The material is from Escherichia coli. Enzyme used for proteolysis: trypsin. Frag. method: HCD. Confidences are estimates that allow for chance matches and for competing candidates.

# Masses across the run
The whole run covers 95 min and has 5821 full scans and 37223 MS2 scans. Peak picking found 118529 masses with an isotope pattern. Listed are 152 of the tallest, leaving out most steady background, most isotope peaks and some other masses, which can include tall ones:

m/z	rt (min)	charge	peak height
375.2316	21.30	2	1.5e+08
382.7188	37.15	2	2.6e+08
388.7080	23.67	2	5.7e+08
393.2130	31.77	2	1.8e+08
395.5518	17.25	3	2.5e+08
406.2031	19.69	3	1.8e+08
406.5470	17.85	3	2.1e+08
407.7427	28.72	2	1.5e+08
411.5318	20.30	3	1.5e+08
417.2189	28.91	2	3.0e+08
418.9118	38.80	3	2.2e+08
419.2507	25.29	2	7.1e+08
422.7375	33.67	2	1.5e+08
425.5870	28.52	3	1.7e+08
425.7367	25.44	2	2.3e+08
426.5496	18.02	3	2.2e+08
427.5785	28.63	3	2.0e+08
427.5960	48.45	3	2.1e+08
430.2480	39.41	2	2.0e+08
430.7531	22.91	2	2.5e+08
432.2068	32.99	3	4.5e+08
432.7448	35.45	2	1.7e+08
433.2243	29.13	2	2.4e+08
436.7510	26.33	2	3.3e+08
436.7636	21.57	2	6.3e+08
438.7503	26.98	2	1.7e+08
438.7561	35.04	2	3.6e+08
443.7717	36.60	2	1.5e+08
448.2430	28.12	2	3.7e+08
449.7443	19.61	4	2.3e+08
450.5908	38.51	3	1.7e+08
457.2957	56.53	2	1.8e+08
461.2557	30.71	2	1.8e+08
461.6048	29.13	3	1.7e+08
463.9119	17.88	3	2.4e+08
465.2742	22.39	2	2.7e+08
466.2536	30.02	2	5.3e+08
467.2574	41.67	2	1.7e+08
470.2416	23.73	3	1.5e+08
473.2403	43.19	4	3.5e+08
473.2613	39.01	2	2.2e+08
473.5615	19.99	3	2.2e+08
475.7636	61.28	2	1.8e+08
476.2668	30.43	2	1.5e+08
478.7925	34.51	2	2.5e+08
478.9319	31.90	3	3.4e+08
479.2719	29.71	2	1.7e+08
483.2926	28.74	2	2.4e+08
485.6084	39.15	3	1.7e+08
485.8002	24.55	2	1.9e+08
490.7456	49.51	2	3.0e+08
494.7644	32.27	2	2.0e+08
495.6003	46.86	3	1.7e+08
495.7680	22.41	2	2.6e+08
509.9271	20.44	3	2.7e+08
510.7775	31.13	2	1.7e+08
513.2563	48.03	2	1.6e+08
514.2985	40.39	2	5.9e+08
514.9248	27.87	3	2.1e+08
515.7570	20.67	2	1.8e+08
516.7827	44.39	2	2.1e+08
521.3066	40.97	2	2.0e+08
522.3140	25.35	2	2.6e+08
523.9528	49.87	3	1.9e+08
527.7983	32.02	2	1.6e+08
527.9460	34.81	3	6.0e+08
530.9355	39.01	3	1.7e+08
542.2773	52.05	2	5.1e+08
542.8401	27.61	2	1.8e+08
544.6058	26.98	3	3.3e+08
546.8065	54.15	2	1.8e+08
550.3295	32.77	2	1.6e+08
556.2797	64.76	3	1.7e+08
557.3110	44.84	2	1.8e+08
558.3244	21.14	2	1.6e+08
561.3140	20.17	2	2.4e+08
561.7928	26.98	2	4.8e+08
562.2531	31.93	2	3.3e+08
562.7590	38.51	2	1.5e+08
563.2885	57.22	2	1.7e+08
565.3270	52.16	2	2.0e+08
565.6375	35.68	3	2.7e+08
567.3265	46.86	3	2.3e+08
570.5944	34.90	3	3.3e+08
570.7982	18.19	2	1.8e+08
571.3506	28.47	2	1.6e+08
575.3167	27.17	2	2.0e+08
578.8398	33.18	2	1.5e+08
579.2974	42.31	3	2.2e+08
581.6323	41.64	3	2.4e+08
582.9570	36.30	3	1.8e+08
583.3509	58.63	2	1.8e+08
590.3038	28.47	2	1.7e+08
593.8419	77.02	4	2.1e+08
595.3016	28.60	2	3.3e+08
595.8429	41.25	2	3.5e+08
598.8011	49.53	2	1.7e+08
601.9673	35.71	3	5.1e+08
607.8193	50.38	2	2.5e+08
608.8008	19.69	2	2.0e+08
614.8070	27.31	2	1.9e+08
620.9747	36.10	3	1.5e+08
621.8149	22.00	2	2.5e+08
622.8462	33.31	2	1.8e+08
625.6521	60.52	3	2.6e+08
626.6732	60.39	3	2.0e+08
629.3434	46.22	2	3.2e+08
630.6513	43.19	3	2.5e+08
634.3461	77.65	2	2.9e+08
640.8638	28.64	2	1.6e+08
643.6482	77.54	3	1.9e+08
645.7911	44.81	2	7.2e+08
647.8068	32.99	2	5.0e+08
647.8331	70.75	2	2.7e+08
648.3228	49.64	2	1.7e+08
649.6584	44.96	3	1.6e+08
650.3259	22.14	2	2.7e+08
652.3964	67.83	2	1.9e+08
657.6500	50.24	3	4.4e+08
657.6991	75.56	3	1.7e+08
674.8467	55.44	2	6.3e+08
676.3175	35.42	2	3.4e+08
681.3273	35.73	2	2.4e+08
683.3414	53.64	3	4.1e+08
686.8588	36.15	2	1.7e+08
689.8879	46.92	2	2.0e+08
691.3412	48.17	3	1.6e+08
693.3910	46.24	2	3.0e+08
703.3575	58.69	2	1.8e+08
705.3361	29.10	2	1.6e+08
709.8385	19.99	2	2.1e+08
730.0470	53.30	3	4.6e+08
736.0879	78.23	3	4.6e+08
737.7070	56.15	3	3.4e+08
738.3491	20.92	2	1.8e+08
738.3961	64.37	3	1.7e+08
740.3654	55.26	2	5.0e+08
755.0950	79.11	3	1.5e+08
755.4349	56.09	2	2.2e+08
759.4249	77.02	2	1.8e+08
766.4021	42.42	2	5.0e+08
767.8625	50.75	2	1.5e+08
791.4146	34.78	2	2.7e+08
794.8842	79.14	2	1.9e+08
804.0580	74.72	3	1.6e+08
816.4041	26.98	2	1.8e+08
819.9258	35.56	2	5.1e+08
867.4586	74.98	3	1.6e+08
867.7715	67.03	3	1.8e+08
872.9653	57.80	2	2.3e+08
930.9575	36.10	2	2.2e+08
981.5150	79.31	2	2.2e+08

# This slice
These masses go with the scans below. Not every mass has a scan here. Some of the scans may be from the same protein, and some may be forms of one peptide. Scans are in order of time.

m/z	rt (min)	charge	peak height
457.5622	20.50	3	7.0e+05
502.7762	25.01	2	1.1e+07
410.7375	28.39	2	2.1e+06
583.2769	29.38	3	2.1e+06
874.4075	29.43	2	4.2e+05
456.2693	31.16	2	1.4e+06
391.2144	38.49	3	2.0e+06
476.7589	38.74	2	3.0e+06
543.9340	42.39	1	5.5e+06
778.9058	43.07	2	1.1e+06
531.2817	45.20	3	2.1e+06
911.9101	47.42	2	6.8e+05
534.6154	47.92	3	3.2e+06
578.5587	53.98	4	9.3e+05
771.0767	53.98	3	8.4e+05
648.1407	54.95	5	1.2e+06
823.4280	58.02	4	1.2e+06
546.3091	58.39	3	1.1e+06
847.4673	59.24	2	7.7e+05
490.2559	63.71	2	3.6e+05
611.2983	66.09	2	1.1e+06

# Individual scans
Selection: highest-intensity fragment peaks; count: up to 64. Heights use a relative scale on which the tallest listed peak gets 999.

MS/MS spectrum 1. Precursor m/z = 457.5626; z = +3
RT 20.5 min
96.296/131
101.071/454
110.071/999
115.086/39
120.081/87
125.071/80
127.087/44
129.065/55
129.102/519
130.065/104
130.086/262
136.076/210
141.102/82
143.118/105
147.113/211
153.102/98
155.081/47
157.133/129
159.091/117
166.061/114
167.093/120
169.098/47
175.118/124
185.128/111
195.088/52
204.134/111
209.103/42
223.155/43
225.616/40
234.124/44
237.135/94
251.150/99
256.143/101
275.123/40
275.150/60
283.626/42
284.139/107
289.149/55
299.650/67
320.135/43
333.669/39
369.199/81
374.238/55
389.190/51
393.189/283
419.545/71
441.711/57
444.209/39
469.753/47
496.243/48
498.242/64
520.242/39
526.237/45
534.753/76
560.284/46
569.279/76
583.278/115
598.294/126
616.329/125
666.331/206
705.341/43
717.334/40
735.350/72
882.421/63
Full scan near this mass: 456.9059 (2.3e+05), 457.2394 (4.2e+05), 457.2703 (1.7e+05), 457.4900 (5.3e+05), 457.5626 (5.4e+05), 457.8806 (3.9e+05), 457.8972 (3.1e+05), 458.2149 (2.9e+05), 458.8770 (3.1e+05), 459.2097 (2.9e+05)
Assignment: VHGPWQPAEGHR (confidence 0.99)
From: Glycogen debranching enzyme (glgX, Q8X6X8)
Fragment assignments: 175.12 -> y1 | 369.20 -> y3 | 498.24 -> y4 | 569.28 -> y5 | 666.33 -> y6 | 333.67 -> y6^2+ | 237.14 -> b2 | 289.15 -> b5^2+ | 705.34 -> b6 | 389.19 -> y7-NH3^2+ | 393.19 -> b7-NH3^2+ | 101.07 -> Q immonium | 110.07 -> H immonium | 159.09 -> W immonium

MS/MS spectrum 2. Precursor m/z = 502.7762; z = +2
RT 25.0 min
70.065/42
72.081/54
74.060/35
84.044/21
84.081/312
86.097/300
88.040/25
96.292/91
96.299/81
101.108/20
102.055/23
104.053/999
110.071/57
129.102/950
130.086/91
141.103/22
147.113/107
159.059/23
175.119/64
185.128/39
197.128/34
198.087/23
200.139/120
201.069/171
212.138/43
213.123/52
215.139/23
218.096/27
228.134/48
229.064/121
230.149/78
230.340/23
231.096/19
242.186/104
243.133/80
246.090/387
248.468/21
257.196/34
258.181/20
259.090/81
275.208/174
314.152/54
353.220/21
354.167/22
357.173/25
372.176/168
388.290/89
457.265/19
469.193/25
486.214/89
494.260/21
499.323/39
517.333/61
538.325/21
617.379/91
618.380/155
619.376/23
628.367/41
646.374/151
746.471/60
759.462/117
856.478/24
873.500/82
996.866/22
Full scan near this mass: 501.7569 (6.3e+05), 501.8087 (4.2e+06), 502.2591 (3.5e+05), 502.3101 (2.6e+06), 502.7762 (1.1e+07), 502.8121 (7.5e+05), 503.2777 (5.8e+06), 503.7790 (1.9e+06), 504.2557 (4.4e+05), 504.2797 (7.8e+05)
Assignment: MNIEELKK (confidence 0.99)
From: Protein GnsA (gnsA, P0AC92)
Fragment assignments: 147.11 -> y1 | 275.21 -> y2 | 388.29 -> y3 | 517.33 -> y4 | 646.37 -> y5 | 759.46 -> y6 | 873.50 -> y7 | 246.09 -> b2 | 129.10 -> y1-H2O | 130.09 -> y1-NH3 | 257.20 -> y2-H2O | 258.18 -> y2-NH3 | 499.32 -> y4-H2O | 628.37 -> y5-H2O | 856.48 -> y7-NH3 | 229.06 -> b2-NH3 | 218.10 -> a2 | 494.26 -> p-NH3^2+ | 200.14 -> internal NI-CO | 215.14 -> internal IE-CO | 228.13 -> internal NI | 231.10 -> internal EE-CO | 242.19 -> internal LK | 243.13 -> internal IE | 259.09 -> internal EE | 354.17 -> internal IEE-H2O | 372.18 -> internal IEE | 84.04 -> E-H2O immonium | 84.08 -> K-NH3 immonium | 86.10 -> L/I immonium | 101.11 -> K immonium | 102.06 -> E immonium | 104.05 -> M immonium

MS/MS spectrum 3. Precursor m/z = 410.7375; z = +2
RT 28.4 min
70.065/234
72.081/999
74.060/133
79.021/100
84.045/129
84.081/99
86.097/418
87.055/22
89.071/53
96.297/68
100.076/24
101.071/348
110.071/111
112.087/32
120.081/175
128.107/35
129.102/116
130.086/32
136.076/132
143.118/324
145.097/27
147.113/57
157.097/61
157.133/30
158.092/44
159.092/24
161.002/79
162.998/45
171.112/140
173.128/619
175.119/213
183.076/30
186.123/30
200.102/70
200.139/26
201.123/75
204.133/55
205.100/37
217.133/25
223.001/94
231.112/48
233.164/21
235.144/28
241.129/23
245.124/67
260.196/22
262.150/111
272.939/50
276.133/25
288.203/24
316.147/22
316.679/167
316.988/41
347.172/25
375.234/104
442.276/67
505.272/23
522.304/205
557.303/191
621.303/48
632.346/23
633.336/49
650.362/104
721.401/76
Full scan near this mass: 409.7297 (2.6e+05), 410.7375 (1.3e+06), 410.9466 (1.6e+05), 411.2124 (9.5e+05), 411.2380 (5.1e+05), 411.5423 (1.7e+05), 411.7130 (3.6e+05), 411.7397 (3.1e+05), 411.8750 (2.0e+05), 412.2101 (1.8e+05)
Assignment: VAQFLSR (confidence 0.99)
From: Uncharacterized protein YfeD (yfeD, P27238)
Fragment assignments: 175.12 -> y1 | 262.15 -> y2 | 375.23 -> y3 | 522.30 -> y4 | 650.36 -> y5 | 721.40 -> y6 | 171.11 -> b2 | 158.09 -> y1-NH3 | 245.12 -> y2-NH3 | 505.27 -> y4-NH3 | 632.35 -> y5-H2O | 633.34 -> y5-NH3 | 316.68 -> y5-H2O^2+ | 143.12 -> a2 | 173.13 -> internal LS-CO | 200.10 -> internal AQ | 201.12 -> internal LS | 276.13 -> internal QF | 347.17 -> internal AQF | 72.08 -> V immonium | 84.05 -> Q-NH3 immonium | 86.10 -> L/I immonium | 101.07 -> Q immonium | 112.09 -> R-NH3 immonium | 120.08 -> F immonium

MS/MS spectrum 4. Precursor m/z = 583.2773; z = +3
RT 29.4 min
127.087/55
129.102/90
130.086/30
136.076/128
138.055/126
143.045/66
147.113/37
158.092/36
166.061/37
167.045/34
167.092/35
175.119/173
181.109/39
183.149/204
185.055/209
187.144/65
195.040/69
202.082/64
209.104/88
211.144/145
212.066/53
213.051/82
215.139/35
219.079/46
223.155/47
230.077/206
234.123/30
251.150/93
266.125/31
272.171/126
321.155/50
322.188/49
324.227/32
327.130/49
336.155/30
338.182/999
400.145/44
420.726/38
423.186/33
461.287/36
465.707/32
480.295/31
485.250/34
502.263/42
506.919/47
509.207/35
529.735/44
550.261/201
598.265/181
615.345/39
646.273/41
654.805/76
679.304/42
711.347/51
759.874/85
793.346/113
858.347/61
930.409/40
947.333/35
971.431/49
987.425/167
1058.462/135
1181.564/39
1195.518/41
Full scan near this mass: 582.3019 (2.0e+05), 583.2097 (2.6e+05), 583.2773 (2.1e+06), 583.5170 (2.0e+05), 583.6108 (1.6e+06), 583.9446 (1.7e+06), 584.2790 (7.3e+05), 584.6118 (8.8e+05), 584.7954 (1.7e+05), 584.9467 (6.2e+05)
Assignment: DNPLLHAGHNEPDYR (confidence 0.99)
From: Glycogen debranching enzyme (glgX, Q8X6X8)
Fragment assignments: 175.12 -> y1 | 338.18 -> y2 | 550.26 -> y4 | 679.30 -> y5 | 793.35 -> y6 | 930.41 -> y7 | 465.71 -> y7^2+ | 987.43 -> y8 | 1058.46 -> y9 | 529.74 -> y9^2+ | 1195.52 -> y10 | 598.27 -> y10^2+ | 654.81 -> y11^2+ | 711.35 -> y12^2+ | 759.87 -> y13^2+ | 506.92 -> y13^3+ | 230.08 -> b2 | 327.13 -> b3 | 158.09 -> y1-NH3 | 321.16 -> y2-NH3 | 212.07 -> b2-H2O | 213.05 -> b2-NH3 | 423.19 -> b4-NH3 | 202.08 -> a2 | 181.11 -> internal HA-CO | 183.15 -> internal PL-CO | 209.10 -> internal HA | 211.14 -> internal PL | 223.16 -> internal LH-CO | 251.15 -> internal LH | 266.13 -> internal HAG | 322.19 -> internal LHA | 324.23 -> internal PLL | 461.29 -> internal PLLH | 136.08 -> Y immonium

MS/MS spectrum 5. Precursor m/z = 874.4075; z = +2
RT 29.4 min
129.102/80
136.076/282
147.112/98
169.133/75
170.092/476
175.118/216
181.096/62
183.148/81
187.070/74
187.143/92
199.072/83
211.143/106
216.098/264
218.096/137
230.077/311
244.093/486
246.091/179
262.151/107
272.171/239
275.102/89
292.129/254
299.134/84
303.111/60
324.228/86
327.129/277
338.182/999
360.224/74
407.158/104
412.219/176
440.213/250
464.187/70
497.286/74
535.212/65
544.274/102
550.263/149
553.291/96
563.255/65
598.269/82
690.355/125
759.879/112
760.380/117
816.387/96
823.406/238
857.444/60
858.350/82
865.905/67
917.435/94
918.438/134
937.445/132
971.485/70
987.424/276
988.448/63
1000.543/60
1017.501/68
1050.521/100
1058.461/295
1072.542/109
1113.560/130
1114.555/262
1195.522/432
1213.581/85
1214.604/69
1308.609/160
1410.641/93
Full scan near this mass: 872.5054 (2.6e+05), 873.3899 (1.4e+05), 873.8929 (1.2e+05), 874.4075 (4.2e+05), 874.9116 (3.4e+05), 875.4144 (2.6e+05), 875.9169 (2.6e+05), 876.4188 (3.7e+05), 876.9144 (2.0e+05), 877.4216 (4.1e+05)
Same neutral mass as scan 4, in a different charge state and at about the same time. Shared peaks include scan 4's y1, y2, y4, y8, y9, y10, y10^2+ and y13^2+.
Assignment: DNPLLHAGHNEPDYR (confidence 0.99)
From: Glycogen debranching enzyme (glgX, Q8X6X8)
Fragment assignments: 175.12 -> y1 | 338.18 -> y2 | 550.26 -> y4 | 987.42 -> y8 | 1058.46 -> y9 | 1195.52 -> y10 | 598.27 -> y10^2+ | 1308.61 -> y11 | 759.88 -> y13^2+ | 230.08 -> b2 | 327.13 -> b3 | 440.21 -> b4 | 553.29 -> b5 | 690.36 -> b6 | 1410.64 -> b13 | 299.13 -> a3 | 412.22 -> a4 | 865.91 -> p-NH3^2+ | 183.15 -> internal PL-CO | 211.14 -> internal PL | 216.10 -> internal NE-CO | 244.09 -> internal NE | 324.23 -> internal PLL | 136.08 -> Y immonium | 760.38 -> y13^2+ isotope

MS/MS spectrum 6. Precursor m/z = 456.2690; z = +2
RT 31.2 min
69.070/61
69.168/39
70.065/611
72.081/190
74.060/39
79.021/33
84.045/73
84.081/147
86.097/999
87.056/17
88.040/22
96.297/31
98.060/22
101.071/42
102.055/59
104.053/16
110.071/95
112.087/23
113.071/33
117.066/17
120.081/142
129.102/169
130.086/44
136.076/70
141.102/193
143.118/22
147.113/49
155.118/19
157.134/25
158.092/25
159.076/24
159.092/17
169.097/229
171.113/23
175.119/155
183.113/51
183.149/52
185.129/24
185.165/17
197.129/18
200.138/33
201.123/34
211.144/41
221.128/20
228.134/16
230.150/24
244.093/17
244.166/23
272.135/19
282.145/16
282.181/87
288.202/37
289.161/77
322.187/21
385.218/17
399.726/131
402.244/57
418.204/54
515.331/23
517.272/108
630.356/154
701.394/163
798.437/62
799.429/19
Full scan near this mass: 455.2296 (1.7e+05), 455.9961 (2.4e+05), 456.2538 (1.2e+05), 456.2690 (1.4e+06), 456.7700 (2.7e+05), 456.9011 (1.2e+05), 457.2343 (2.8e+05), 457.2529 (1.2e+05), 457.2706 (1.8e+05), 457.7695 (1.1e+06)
Assignment: IPALVENR (confidence 0.99)
From: Glycogen debranching enzyme (glgX, Q8X6X8)
Fragment assignments: 175.12 -> y1 | 289.16 -> y2 | 418.20 -> y3 | 517.27 -> y4 | 630.36 -> y5 | 701.39 -> y6 | 399.73 -> y7^2+ | 211.14 -> b2 | 282.18 -> b3 | 158.09 -> y1-NH3 | 272.14 -> y2-NH3 | 183.15 -> a2 | 141.10 -> internal PA-CO | 157.13 -> internal AL-CO | 169.10 -> internal PA | 185.13 -> internal AL | 244.09 -> internal EN | 70.07 -> P immonium | 72.08 -> V immonium | 84.05 -> E-H2O immonium | 86.10 -> L/I immonium | 87.06 -> N immonium | 102.06 -> E immonium | 112.09 -> R-NH3 immonium

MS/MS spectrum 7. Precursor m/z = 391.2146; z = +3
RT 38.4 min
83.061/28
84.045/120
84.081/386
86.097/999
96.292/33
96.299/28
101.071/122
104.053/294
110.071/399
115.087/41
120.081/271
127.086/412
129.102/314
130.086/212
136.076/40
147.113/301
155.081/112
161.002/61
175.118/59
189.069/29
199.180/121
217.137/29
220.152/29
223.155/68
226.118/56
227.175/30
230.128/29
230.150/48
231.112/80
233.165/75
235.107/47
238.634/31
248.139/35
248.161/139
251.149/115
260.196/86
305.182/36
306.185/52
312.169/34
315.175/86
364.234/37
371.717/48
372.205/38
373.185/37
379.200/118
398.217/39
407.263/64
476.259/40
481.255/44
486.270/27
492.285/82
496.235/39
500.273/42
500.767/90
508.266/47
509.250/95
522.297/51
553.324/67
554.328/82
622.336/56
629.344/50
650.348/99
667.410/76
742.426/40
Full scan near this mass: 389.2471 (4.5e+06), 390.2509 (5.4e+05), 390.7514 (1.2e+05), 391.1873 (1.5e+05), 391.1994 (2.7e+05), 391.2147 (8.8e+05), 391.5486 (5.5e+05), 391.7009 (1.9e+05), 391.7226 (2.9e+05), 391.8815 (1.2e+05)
Assignment: GPQFLHIMTK (confidence 0.99)
From: 1-deoxy-D-xylulose-5-phosphate synthase (dxs, Q8XE76)
Fragment assignments: 147.11 -> y1 | 248.16 -> y2 | 379.20 -> y3 | 492.29 -> y4 | 629.34 -> y5 | 315.18 -> y5^2+ | 742.43 -> y6 | 371.72 -> y6^2+ | 372.21 -> y9^3+ | 155.08 -> b2 | 129.10 -> y1-H2O | 130.09 -> y1-NH3 | 230.15 -> y2-H2O | 500.27 -> y8-H2O^2+ | 500.77 -> y8-NH3^2+ | 127.09 -> a2 | 223.16 -> internal LH-CO | 226.12 -> internal PQ | 251.15 -> internal LH | 364.23 -> internal LHI | 373.19 -> internal PQF | 398.22 -> internal FLH | 486.27 -> internal PQFL | 84.05 -> Q-NH3 immonium | 84.08 -> K-NH3 immonium | 86.10 -> L/I immonium | 101.07 -> Q immonium | 104.05 -> M immonium | 110.07 -> H immonium | 120.08 -> F immonium

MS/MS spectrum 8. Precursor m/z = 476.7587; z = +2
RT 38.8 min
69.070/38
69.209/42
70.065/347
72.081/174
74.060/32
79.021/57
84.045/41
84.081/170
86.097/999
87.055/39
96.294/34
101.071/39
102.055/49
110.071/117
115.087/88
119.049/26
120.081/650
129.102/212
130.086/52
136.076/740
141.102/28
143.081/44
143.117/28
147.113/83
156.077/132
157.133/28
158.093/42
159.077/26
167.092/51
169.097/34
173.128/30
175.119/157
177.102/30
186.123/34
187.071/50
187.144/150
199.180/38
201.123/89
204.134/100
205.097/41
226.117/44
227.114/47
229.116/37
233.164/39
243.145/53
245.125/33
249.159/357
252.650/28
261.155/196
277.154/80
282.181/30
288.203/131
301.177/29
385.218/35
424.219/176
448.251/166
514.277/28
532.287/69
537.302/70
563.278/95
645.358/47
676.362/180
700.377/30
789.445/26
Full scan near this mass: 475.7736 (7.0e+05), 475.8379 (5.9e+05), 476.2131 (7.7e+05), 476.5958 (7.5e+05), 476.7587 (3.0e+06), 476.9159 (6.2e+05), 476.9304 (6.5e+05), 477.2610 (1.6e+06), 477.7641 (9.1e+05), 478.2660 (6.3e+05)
Assignment: YLLDSVSR (confidence 0.99)
From: 1-deoxy-D-xylulose-5-phosphate synthase (dxs, Q8XE76)
Fragment assignments: 175.12 -> y1 | 448.25 -> y4 | 563.28 -> y5 | 676.36 -> y6 | 789.45 -> y7 | 277.15 -> b2 | 158.09 -> y1-NH3 | 245.13 -> y2-NH3 | 249.16 -> a2 | 201.12 -> internal LD-CO | 229.12 -> internal LD | 72.08 -> V immonium | 86.10 -> L/I immonium | 136.08 -> Y immonium

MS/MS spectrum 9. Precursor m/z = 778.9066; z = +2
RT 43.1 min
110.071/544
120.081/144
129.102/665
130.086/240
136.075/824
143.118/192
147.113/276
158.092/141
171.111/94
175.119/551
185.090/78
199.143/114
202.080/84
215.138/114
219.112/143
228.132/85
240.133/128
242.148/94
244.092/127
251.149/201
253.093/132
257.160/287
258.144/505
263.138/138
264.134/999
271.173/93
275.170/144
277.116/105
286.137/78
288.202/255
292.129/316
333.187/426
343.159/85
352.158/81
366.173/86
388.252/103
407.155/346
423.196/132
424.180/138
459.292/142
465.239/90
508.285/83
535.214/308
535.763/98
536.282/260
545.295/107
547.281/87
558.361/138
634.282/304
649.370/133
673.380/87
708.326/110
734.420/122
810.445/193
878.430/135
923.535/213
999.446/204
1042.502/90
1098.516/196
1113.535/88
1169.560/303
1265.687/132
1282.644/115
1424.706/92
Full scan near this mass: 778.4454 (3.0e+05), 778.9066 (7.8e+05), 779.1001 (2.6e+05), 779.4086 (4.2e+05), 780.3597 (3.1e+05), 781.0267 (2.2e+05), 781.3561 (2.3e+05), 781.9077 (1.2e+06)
Assignment: [Carbamidomethyl]-AYDQVLHDVAIQK (confidence 0.70)
From: 1-deoxy-D-xylulose-5-phosphate synthase (dxs, Q8XE76), if the peptide is right
Fragment assignments: 147.11 -> y1 | 275.17 -> y2 | 388.25 -> y3 | 459.29 -> y4 | 558.36 -> y5 | 673.38 -> y6 | 810.45 -> y7 | 923.54 -> y8 | 1265.69 -> y11 | 292.13 -> b2 | 407.16 -> b3 | 535.21 -> b4 | 634.28 -> b5 | 999.45 -> b8 | 1098.52 -> b9 | 1169.56 -> b10 | 1282.64 -> b11 | 129.10 -> y1-H2O | 130.09 -> y1-NH3 | 257.16 -> y2-H2O | 258.14 -> y2-NH3 | 264.13 -> a2 | 143.12 -> internal VA-CO | 171.11 -> internal VA | 228.13 -> internal QV | 242.15 -> internal IQ | 244.09 -> internal DQ | 251.15 -> internal LH | 253.09 -> internal HD | 286.14 -> internal DVA | 343.16 -> internal DQV | 423.20 -> internal HDVA | 110.07 -> H immonium | 136.08 -> Y immonium

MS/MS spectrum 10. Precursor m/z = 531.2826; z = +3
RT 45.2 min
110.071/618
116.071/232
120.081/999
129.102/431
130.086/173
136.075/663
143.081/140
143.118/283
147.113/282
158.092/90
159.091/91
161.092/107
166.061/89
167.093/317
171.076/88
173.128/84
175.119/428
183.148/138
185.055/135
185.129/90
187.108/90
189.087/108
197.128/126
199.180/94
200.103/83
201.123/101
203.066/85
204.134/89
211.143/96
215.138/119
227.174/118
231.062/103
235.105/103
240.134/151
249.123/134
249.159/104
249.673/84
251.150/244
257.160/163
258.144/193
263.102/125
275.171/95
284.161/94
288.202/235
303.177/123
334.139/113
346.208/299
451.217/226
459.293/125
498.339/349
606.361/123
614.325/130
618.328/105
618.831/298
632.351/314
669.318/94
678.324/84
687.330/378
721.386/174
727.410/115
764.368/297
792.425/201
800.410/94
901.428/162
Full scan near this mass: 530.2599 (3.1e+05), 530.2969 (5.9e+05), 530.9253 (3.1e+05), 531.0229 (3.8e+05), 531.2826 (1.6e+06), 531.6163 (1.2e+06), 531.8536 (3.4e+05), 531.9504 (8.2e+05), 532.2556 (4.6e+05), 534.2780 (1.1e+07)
Assignment: KQAETEIADFIAQK (confidence 0.99)
From: Protein GnsA (gnsA, P0AC92)
Fragment assignments: 147.11 -> y1 | 275.17 -> y2 | 346.21 -> y3 | 459.29 -> y4 | 606.36 -> y5 | 721.39 -> y6 | 792.43 -> y7 | 257.16 -> b2 | 687.33 -> b6 | 800.41 -> b7 | 129.10 -> y1-H2O | 130.09 -> y1-NH3 | 258.14 -> y2-NH3 | 240.13 -> b2-NH3 | 120.08 -> b2-H2O^2+ | 669.32 -> b6-H2O | 334.14 -> internal ADF

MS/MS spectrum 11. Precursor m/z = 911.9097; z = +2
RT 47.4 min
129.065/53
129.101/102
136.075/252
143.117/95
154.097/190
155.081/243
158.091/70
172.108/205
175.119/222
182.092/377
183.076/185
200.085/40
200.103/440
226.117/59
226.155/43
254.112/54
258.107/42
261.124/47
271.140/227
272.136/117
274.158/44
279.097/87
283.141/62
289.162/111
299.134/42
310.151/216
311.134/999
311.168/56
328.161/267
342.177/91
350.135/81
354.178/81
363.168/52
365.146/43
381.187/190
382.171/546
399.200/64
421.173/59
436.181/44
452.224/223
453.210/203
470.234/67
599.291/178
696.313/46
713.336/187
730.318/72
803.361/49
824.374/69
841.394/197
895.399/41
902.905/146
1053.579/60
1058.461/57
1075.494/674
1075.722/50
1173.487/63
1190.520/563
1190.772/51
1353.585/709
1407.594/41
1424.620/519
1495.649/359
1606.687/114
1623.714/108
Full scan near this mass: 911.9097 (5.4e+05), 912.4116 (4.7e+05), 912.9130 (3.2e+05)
Assignment: QAQAAYDYAQNFYNR (confidence 0.99)
From: UPF0194 membrane protein YbhG (ybhG, Q8X7Y9)
Fragment assignments: 175.12 -> y1 | 289.16 -> y2 | 452.22 -> y3 | 599.29 -> y4 | 713.34 -> y5 | 841.39 -> y6 | 1075.49 -> y8 | 1190.52 -> y9 | 1353.59 -> y10 | 1424.62 -> y11 | 1495.65 -> y12 | 1623.71 -> y13 | 200.10 -> b2 | 328.16 -> b3 | 399.20 -> b4 | 470.23 -> b5 | 158.09 -> y1-NH3 | 272.14 -> y2-NH3 | 696.31 -> y5-NH3 | 824.37 -> y6-NH3 | 895.40 -> y7-NH3 | 1058.46 -> y8-NH3 | 1173.49 -> y9-NH3 | 1407.59 -> y11-NH3 | 1606.69 -> y13-NH3 | 803.36 -> y13-H2O^2+ | 182.09 -> b2-H2O | 183.08 -> b2-NH3 | 310.15 -> b3-H2O | 311.13 -> b3-NH3 | 381.19 -> b4-H2O | 382.17 -> b4-NH3 | 453.21 -> b5-NH3 | 730.32 -> b7-H2O | 172.11 -> a2 | 902.91 -> p-H2O^2+ | 271.14 -> internal AQA | 279.10 -> internal YD | 342.18 -> internal AQAA | 350.14 -> internal AYD | 363.17 -> internal YAQ | 421.17 -> internal AAYD | 136.08 -> Y immonium

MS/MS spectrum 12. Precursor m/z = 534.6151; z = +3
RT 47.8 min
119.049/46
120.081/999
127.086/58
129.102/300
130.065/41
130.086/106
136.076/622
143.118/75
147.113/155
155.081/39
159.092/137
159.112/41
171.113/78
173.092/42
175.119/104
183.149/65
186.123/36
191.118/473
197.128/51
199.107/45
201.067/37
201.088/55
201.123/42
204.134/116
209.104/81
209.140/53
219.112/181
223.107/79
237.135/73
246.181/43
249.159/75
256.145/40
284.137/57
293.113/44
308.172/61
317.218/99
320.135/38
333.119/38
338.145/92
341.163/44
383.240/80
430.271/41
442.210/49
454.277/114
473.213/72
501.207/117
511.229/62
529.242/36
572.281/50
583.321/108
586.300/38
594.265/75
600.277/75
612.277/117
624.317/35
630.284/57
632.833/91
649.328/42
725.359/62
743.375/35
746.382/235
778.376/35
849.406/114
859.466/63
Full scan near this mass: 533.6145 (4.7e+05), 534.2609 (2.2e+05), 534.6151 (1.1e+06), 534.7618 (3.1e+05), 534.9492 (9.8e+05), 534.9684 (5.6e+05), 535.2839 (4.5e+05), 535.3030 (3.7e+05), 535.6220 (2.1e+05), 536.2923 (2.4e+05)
Assignment: TPWGSTIIYEAHVK (confidence 0.99)
From: Glycogen debranching enzyme (glgX, Q8X6X8)
Fragment assignments: 147.11 -> y1 | 246.18 -> y2 | 383.24 -> y3 | 454.28 -> y4 | 583.32 -> y5 | 746.38 -> y6 | 859.47 -> y7 | 199.11 -> b2 | 442.21 -> b4 | 529.24 -> b5 | 630.28 -> b6 | 743.38 -> b7 | 129.10 -> y1-H2O | 130.09 -> y1-NH3 | 511.23 -> b5-H2O | 612.28 -> b6-H2O | 725.36 -> b7-H2O | 171.11 -> a2 | 308.17 -> internal AHV | 320.14 -> internal EAH-H2O | 338.15 -> internal EAH | 341.16 -> internal PWG | 501.21 -> internal YEAH | 136.08 -> Y immonium | 159.09 -> W immonium

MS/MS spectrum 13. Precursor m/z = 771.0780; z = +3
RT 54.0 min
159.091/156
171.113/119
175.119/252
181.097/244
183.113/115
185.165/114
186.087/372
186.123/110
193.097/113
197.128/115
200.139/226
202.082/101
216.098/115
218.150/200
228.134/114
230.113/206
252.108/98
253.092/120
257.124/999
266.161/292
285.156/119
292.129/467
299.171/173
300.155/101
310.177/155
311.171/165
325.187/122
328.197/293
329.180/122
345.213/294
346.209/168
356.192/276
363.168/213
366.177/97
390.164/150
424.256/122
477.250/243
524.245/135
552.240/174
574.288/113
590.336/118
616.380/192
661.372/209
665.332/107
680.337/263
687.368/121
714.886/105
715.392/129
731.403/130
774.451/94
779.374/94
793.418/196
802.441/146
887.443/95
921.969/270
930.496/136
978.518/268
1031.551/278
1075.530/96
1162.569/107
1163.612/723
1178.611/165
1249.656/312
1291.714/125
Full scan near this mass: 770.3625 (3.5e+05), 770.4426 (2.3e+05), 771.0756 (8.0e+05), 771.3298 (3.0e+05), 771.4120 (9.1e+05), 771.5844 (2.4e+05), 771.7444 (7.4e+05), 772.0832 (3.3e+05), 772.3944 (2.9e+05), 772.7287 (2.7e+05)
Assignment: AGQVLGELDHKPYEIALMQAK (confidence 0.99)
From: UPF0194 membrane protein YbhG (ybhG, Q8X7Y9)
Fragment assignments: 218.15 -> y2 | 346.21 -> y3 | 477.25 -> y4 | 590.34 -> y5 | 661.37 -> y6 | 774.45 -> y7 | 1163.61 -> y10 | 1291.71 -> y11 | 714.89 -> y12^2+ | 921.97 -> y16^2+ | 978.52 -> y17^2+ | 257.12 -> b3 | 356.19 -> b4 | 200.14 -> y2-H2O | 328.20 -> y3-H2O | 329.18 -> y3-NH3 | 285.16 -> internal GQV | 300.16 -> internal LGE | 366.18 -> internal LDH | 390.16 -> internal PYE | 574.29 -> internal PYEIA | 687.37 -> internal PYEIAL | 715.39 -> y12^2+ isotope
Probable second peptide in the scan: YQAFTQADLTNLR (2+), giving 175.12 -> y1 | 292.13 -> b2 | 363.17 -> b3 | 616.38 -> y5 | 731.40 -> y6 | 802.44 -> y7 | 930.50 -> y8 | 1031.55 -> y9 | 1178.61 -> y10 | 1249.66 -> y11

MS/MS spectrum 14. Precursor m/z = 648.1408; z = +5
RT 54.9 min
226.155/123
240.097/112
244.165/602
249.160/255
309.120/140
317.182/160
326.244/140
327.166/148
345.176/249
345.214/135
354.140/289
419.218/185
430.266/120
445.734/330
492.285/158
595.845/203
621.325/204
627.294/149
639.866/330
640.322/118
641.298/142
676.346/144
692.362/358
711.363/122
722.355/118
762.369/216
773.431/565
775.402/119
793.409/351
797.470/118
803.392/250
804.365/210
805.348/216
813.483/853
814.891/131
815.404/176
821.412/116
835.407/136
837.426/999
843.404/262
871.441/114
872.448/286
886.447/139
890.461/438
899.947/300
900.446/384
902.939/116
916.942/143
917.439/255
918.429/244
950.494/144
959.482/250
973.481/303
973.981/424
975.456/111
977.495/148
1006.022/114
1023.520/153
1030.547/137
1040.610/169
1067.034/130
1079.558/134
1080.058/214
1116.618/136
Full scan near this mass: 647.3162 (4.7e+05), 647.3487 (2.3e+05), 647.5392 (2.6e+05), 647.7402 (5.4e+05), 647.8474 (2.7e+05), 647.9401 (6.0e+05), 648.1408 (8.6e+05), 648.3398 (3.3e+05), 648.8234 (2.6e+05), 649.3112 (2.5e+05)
Assignment: VLLYTDGRPDKPYHGQIGFVSPTAEFTPK as its M+3 isotope (confidence 0.90)
From: UPF0194 membrane protein YbhG (ybhG, Q8X7Y9)
Fragment assignments: 244.17 -> y2 | 345.21 -> y3 | 492.29 -> y4 | 621.33 -> y5 | 692.36 -> y6 | 793.41 -> y7 | 890.46 -> y8 | 445.73 -> y8^2+ | 977.50 -> y9 | 326.24 -> b3 | 1006.02 -> b18^2+ | 1079.56 -> b19^2+ | 226.16 -> y2-H2O | 775.40 -> y7-H2O | 872.45 -> y8-H2O | 959.48 -> y9-H2O | 1080.06 -> b19^2+ isotope

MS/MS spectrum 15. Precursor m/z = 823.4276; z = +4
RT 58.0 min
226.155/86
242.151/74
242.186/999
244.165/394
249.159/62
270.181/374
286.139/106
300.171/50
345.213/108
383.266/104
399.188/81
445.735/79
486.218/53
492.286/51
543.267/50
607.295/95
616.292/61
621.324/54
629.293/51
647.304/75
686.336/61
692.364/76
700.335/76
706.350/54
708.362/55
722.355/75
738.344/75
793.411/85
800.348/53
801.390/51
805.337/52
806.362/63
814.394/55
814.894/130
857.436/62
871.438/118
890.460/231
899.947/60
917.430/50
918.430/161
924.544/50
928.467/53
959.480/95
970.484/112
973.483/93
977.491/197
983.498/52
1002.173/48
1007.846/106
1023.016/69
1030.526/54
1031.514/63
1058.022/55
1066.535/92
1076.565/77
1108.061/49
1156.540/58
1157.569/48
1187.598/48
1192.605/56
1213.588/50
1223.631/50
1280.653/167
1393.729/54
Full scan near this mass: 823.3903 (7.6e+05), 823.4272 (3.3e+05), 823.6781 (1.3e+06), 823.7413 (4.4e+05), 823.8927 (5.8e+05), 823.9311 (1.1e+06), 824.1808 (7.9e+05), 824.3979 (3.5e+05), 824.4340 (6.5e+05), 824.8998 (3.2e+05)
Assignment: [Carbamidomethyl]-VLLYTDGRPDKPYHGQIGFVSPTAEFTPK (confidence 0.70)
From: UPF0194 membrane protein YbhG (ybhG, Q8X7Y9), if the peptide is right
Fragment assignments: 244.17 -> y2 | 345.21 -> y3 | 492.29 -> y4 | 621.32 -> y5 | 692.36 -> y6 | 793.41 -> y7 | 890.46 -> y8 | 445.74 -> y8^2+ | 977.49 -> y9 | 1076.57 -> y10 | 1223.63 -> y11 | 1280.65 -> y12 | 1393.73 -> y13 | 1007.85 -> y27^3+ | 270.18 -> b2 | 383.27 -> b3 | 1187.60 -> b10 | 1108.06 -> b19^2+ | 226.16 -> y2-H2O | 959.48 -> y9-H2O | 1192.61 -> b21-NH3^2+ | 242.19 -> a2 | 242.15 -> internal QI | 286.14 -> internal SPT | 399.19 -> internal PTAE | 647.30 -> internal PTAEFT

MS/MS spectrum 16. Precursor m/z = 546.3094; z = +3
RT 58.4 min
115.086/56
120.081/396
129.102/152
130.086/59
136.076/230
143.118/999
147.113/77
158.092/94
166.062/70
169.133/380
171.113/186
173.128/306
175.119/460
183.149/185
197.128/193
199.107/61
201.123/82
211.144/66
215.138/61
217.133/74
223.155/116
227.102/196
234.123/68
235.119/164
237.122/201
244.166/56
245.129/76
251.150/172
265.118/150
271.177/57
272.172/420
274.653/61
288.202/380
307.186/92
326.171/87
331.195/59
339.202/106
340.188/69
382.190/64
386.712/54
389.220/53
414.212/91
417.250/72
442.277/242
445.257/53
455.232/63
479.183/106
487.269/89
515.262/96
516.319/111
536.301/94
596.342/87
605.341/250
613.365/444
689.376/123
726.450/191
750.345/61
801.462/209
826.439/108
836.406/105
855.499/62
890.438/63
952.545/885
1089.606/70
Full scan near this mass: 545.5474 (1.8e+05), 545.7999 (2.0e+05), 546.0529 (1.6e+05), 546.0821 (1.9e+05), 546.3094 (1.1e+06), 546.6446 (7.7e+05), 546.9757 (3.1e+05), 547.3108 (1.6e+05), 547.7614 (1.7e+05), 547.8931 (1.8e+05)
Assignment: GLTYLHPEIPVEIR (confidence 0.99)
From: Glycogen debranching enzyme (glgX, Q8X6X8)
Fragment assignments: 175.12 -> y1 | 288.20 -> y2 | 516.32 -> y4 | 613.37 -> y5 | 307.19 -> y5^2+ | 726.45 -> y6 | 855.50 -> y7 | 952.55 -> y8 | 1089.61 -> y9 | 171.11 -> b2 | 158.09 -> y1-NH3 | 271.18 -> y2-NH3 | 596.34 -> y5-NH3 | 536.30 -> y9-H2O^2+ | 143.12 -> a2 | 244.17 -> a3 | 169.13 -> internal PV-CO | 183.15 -> internal IP-CO | 197.13 -> internal PV | 199.11 -> internal PE-CO | 211.14 -> internal IP | 215.14 -> internal LT | 223.16 -> internal LH-CO | 227.10 -> internal PE | 235.12 -> internal HP | 237.12 -> internal TY-CO | 251.15 -> internal LH | 265.12 -> internal TY | 326.17 -> internal PVE | 340.19 -> internal PEI | 414.21 -> internal YLH | 515.26 -> internal TYLH | 136.08 -> Y immonium

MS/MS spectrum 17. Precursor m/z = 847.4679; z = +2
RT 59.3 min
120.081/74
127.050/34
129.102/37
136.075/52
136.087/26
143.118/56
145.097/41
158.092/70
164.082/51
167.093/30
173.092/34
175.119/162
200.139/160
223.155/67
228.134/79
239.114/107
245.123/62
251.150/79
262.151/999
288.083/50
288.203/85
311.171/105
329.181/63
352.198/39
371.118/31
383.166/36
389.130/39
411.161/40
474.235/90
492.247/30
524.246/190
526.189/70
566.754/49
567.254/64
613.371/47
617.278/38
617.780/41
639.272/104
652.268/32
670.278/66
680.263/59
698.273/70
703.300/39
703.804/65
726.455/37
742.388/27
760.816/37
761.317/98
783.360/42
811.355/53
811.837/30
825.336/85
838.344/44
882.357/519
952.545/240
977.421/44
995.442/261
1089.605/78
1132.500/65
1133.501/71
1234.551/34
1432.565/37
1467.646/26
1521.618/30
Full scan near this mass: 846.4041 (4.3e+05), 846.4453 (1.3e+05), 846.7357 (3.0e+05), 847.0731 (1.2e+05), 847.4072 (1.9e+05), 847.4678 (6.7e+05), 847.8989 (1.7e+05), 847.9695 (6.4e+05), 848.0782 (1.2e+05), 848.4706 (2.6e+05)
Relative to scan 16, the neutral mass is about 57.01 Da heavier. The peaks in common include that scan's y1, y2, y5, y6, y8 and y9. Shifted by that mass: that scan's b2 to 228.13.
Assignment: [Carbamidomethyl]-GLTYLHPEIPVEIR (confidence 0.70)
From: Glycogen debranching enzyme (glgX, Q8X6X8), if the peptide is right
Fragment assignments: 175.12 -> y1 | 288.20 -> y2 | 613.37 -> y5 | 726.46 -> y6 | 952.55 -> y8 | 1089.61 -> y9 | 228.13 -> b2 | 329.18 -> b3 | 492.25 -> b4 | 742.39 -> b6 | 158.09 -> y1-NH3 | 311.17 -> b3-H2O | 474.24 -> b4-H2O | 200.14 -> a2 | 136.08 -> Y immonium

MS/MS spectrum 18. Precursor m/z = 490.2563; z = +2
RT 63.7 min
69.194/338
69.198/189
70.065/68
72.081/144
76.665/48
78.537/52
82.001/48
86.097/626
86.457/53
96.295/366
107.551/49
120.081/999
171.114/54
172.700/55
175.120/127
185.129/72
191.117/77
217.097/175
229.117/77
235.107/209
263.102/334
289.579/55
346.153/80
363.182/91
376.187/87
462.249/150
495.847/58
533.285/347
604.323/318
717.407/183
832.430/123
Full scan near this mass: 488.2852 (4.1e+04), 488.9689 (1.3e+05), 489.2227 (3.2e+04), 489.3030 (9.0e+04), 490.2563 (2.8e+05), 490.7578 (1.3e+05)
Assignment: FDLAAVMGR (confidence 0.99)
From: Glycogen debranching enzyme (glgX, Q8X6X8)
Fragment assignments: 175.12 -> y1 | 363.18 -> y3 | 462.25 -> y4 | 533.29 -> y5 | 604.32 -> y6 | 717.41 -> y7 | 832.43 -> y8 | 263.10 -> b2 | 376.19 -> b3 | 346.15 -> y3-NH3 | 235.11 -> a2 | 171.11 -> internal AV | 185.13 -> internal LA | 229.12 -> internal DL | 72.08 -> V immonium | 86.10 -> L/I immonium | 120.08 -> F immonium

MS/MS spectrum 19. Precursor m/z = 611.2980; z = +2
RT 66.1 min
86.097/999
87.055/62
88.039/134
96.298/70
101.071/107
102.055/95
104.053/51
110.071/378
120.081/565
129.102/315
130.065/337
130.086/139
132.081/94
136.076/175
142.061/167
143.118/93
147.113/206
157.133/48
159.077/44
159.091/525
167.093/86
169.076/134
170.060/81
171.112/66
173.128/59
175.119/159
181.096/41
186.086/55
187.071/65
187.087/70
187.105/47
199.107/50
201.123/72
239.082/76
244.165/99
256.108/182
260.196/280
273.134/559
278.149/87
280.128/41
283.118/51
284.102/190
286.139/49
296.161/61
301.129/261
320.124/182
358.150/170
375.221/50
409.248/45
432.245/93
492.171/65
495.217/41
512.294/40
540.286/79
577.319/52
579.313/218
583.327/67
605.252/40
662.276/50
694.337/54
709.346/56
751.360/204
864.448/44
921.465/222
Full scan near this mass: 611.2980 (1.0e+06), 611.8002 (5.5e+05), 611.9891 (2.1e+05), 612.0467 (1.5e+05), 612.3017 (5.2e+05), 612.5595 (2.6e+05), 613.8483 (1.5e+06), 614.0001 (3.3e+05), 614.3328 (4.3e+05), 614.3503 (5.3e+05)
Assignment: NWGIGDFGDLK (confidence 0.99)
From: 4-alpha-glucanotransferase (malQ, P15977)
Fragment assignments: 147.11 -> y1 | 260.20 -> y2 | 375.22 -> y3 | 432.25 -> y4 | 579.31 -> y5 | 694.34 -> y6 | 751.36 -> y7 | 864.45 -> y8 | 921.47 -> y9 | 301.13 -> b2 | 358.15 -> b3 | 129.10 -> y1-H2O | 130.09 -> y1-NH3 | 283.12 -> b2-H2O | 284.10 -> b2-NH3 | 87.06 -> a1 | 273.13 -> a2 | 143.12 -> internal GI-CO | 171.11 -> internal GI | 286.14 -> internal IGD | 320.12 -> internal GDF | 86.10 -> L/I immonium | 88.04 -> D immonium | 120.08 -> F immonium | 159.09 -> W immonium

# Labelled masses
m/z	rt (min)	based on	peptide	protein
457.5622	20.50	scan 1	VHGPWQPAEGHR	glgX
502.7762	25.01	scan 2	MNIEELKK	gnsA
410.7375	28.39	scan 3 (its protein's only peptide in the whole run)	VAQFLSR	yfeD (rests on one peptide)
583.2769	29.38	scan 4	DNPLLHAGHNEPDYR	glgX
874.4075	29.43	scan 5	DNPLLHAGHNEPDYR	glgX
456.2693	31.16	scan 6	IPALVENR	glgX
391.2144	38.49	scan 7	GPQFLHIMTK	dxs
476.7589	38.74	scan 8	YLLDSVSR	dxs
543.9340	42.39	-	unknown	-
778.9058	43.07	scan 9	[Carbamidomethyl]-AYDQVLHDVAIQK (uncertain)	dxs, if the peptide is right
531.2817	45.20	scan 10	KQAETEIADFIAQK	gnsA
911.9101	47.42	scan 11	QAQAAYDYAQNFYNR	ybhG
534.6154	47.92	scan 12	TPWGSTIIYEAHVK	glgX
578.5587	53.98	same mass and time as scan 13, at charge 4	AGQVLGELDHKPYEIALMQAK	ybhG
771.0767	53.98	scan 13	AGQVLGELDHKPYEIALMQAK	ybhG
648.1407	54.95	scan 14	VLLYTDGRPDKPYHGQIGFVSPTAEFTPK as its M+3 isotope	ybhG
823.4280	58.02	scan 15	[Carbamidomethyl]-VLLYTDGRPDKPYHGQIGFVSPTAEFTPK (uncertain)	ybhG, if the peptide is right
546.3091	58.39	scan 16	GLTYLHPEIPVEIR	glgX
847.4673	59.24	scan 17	[Carbamidomethyl]-GLTYLHPEIPVEIR (uncertain)	glgX, if the peptide is right
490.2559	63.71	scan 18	FDLAAVMGR	glgX
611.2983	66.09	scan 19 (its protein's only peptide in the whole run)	NWGIGDFGDLK	malQ (rests on one peptide)

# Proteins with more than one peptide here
- Scans 1, 4, 5, 6, 12, 16 and 18: 6 peptides of Glycogen debranching enzyme (glgX, Q8X6X8). These scans cover residues 74-85, 106-120, 146-173, 335-343 and 561-568 of its 657 residues. Scan 17 may belong here too.
- Scans 2 and 10: 2 peptides of Protein GnsA (gnsA, P0AC92). These scans cover residues 1-21 of its 57 residues.
- Scans 7 and 8: 2 peptides of 1-deoxy-D-xylulose-5-phosphate synthase (dxs, Q8XE76). These scans cover residues 38-45 and 274-283 of its 620 residues. Scan 9 may belong here too.
- Scans 11, 13 and 14: 3 peptides of UPF0194 membrane protein YbhG (ybhG, Q8X7Y9). These scans cover residues 68-88, 119-133 and 261-289 of its 332 residues. Scan 15 may belong here too.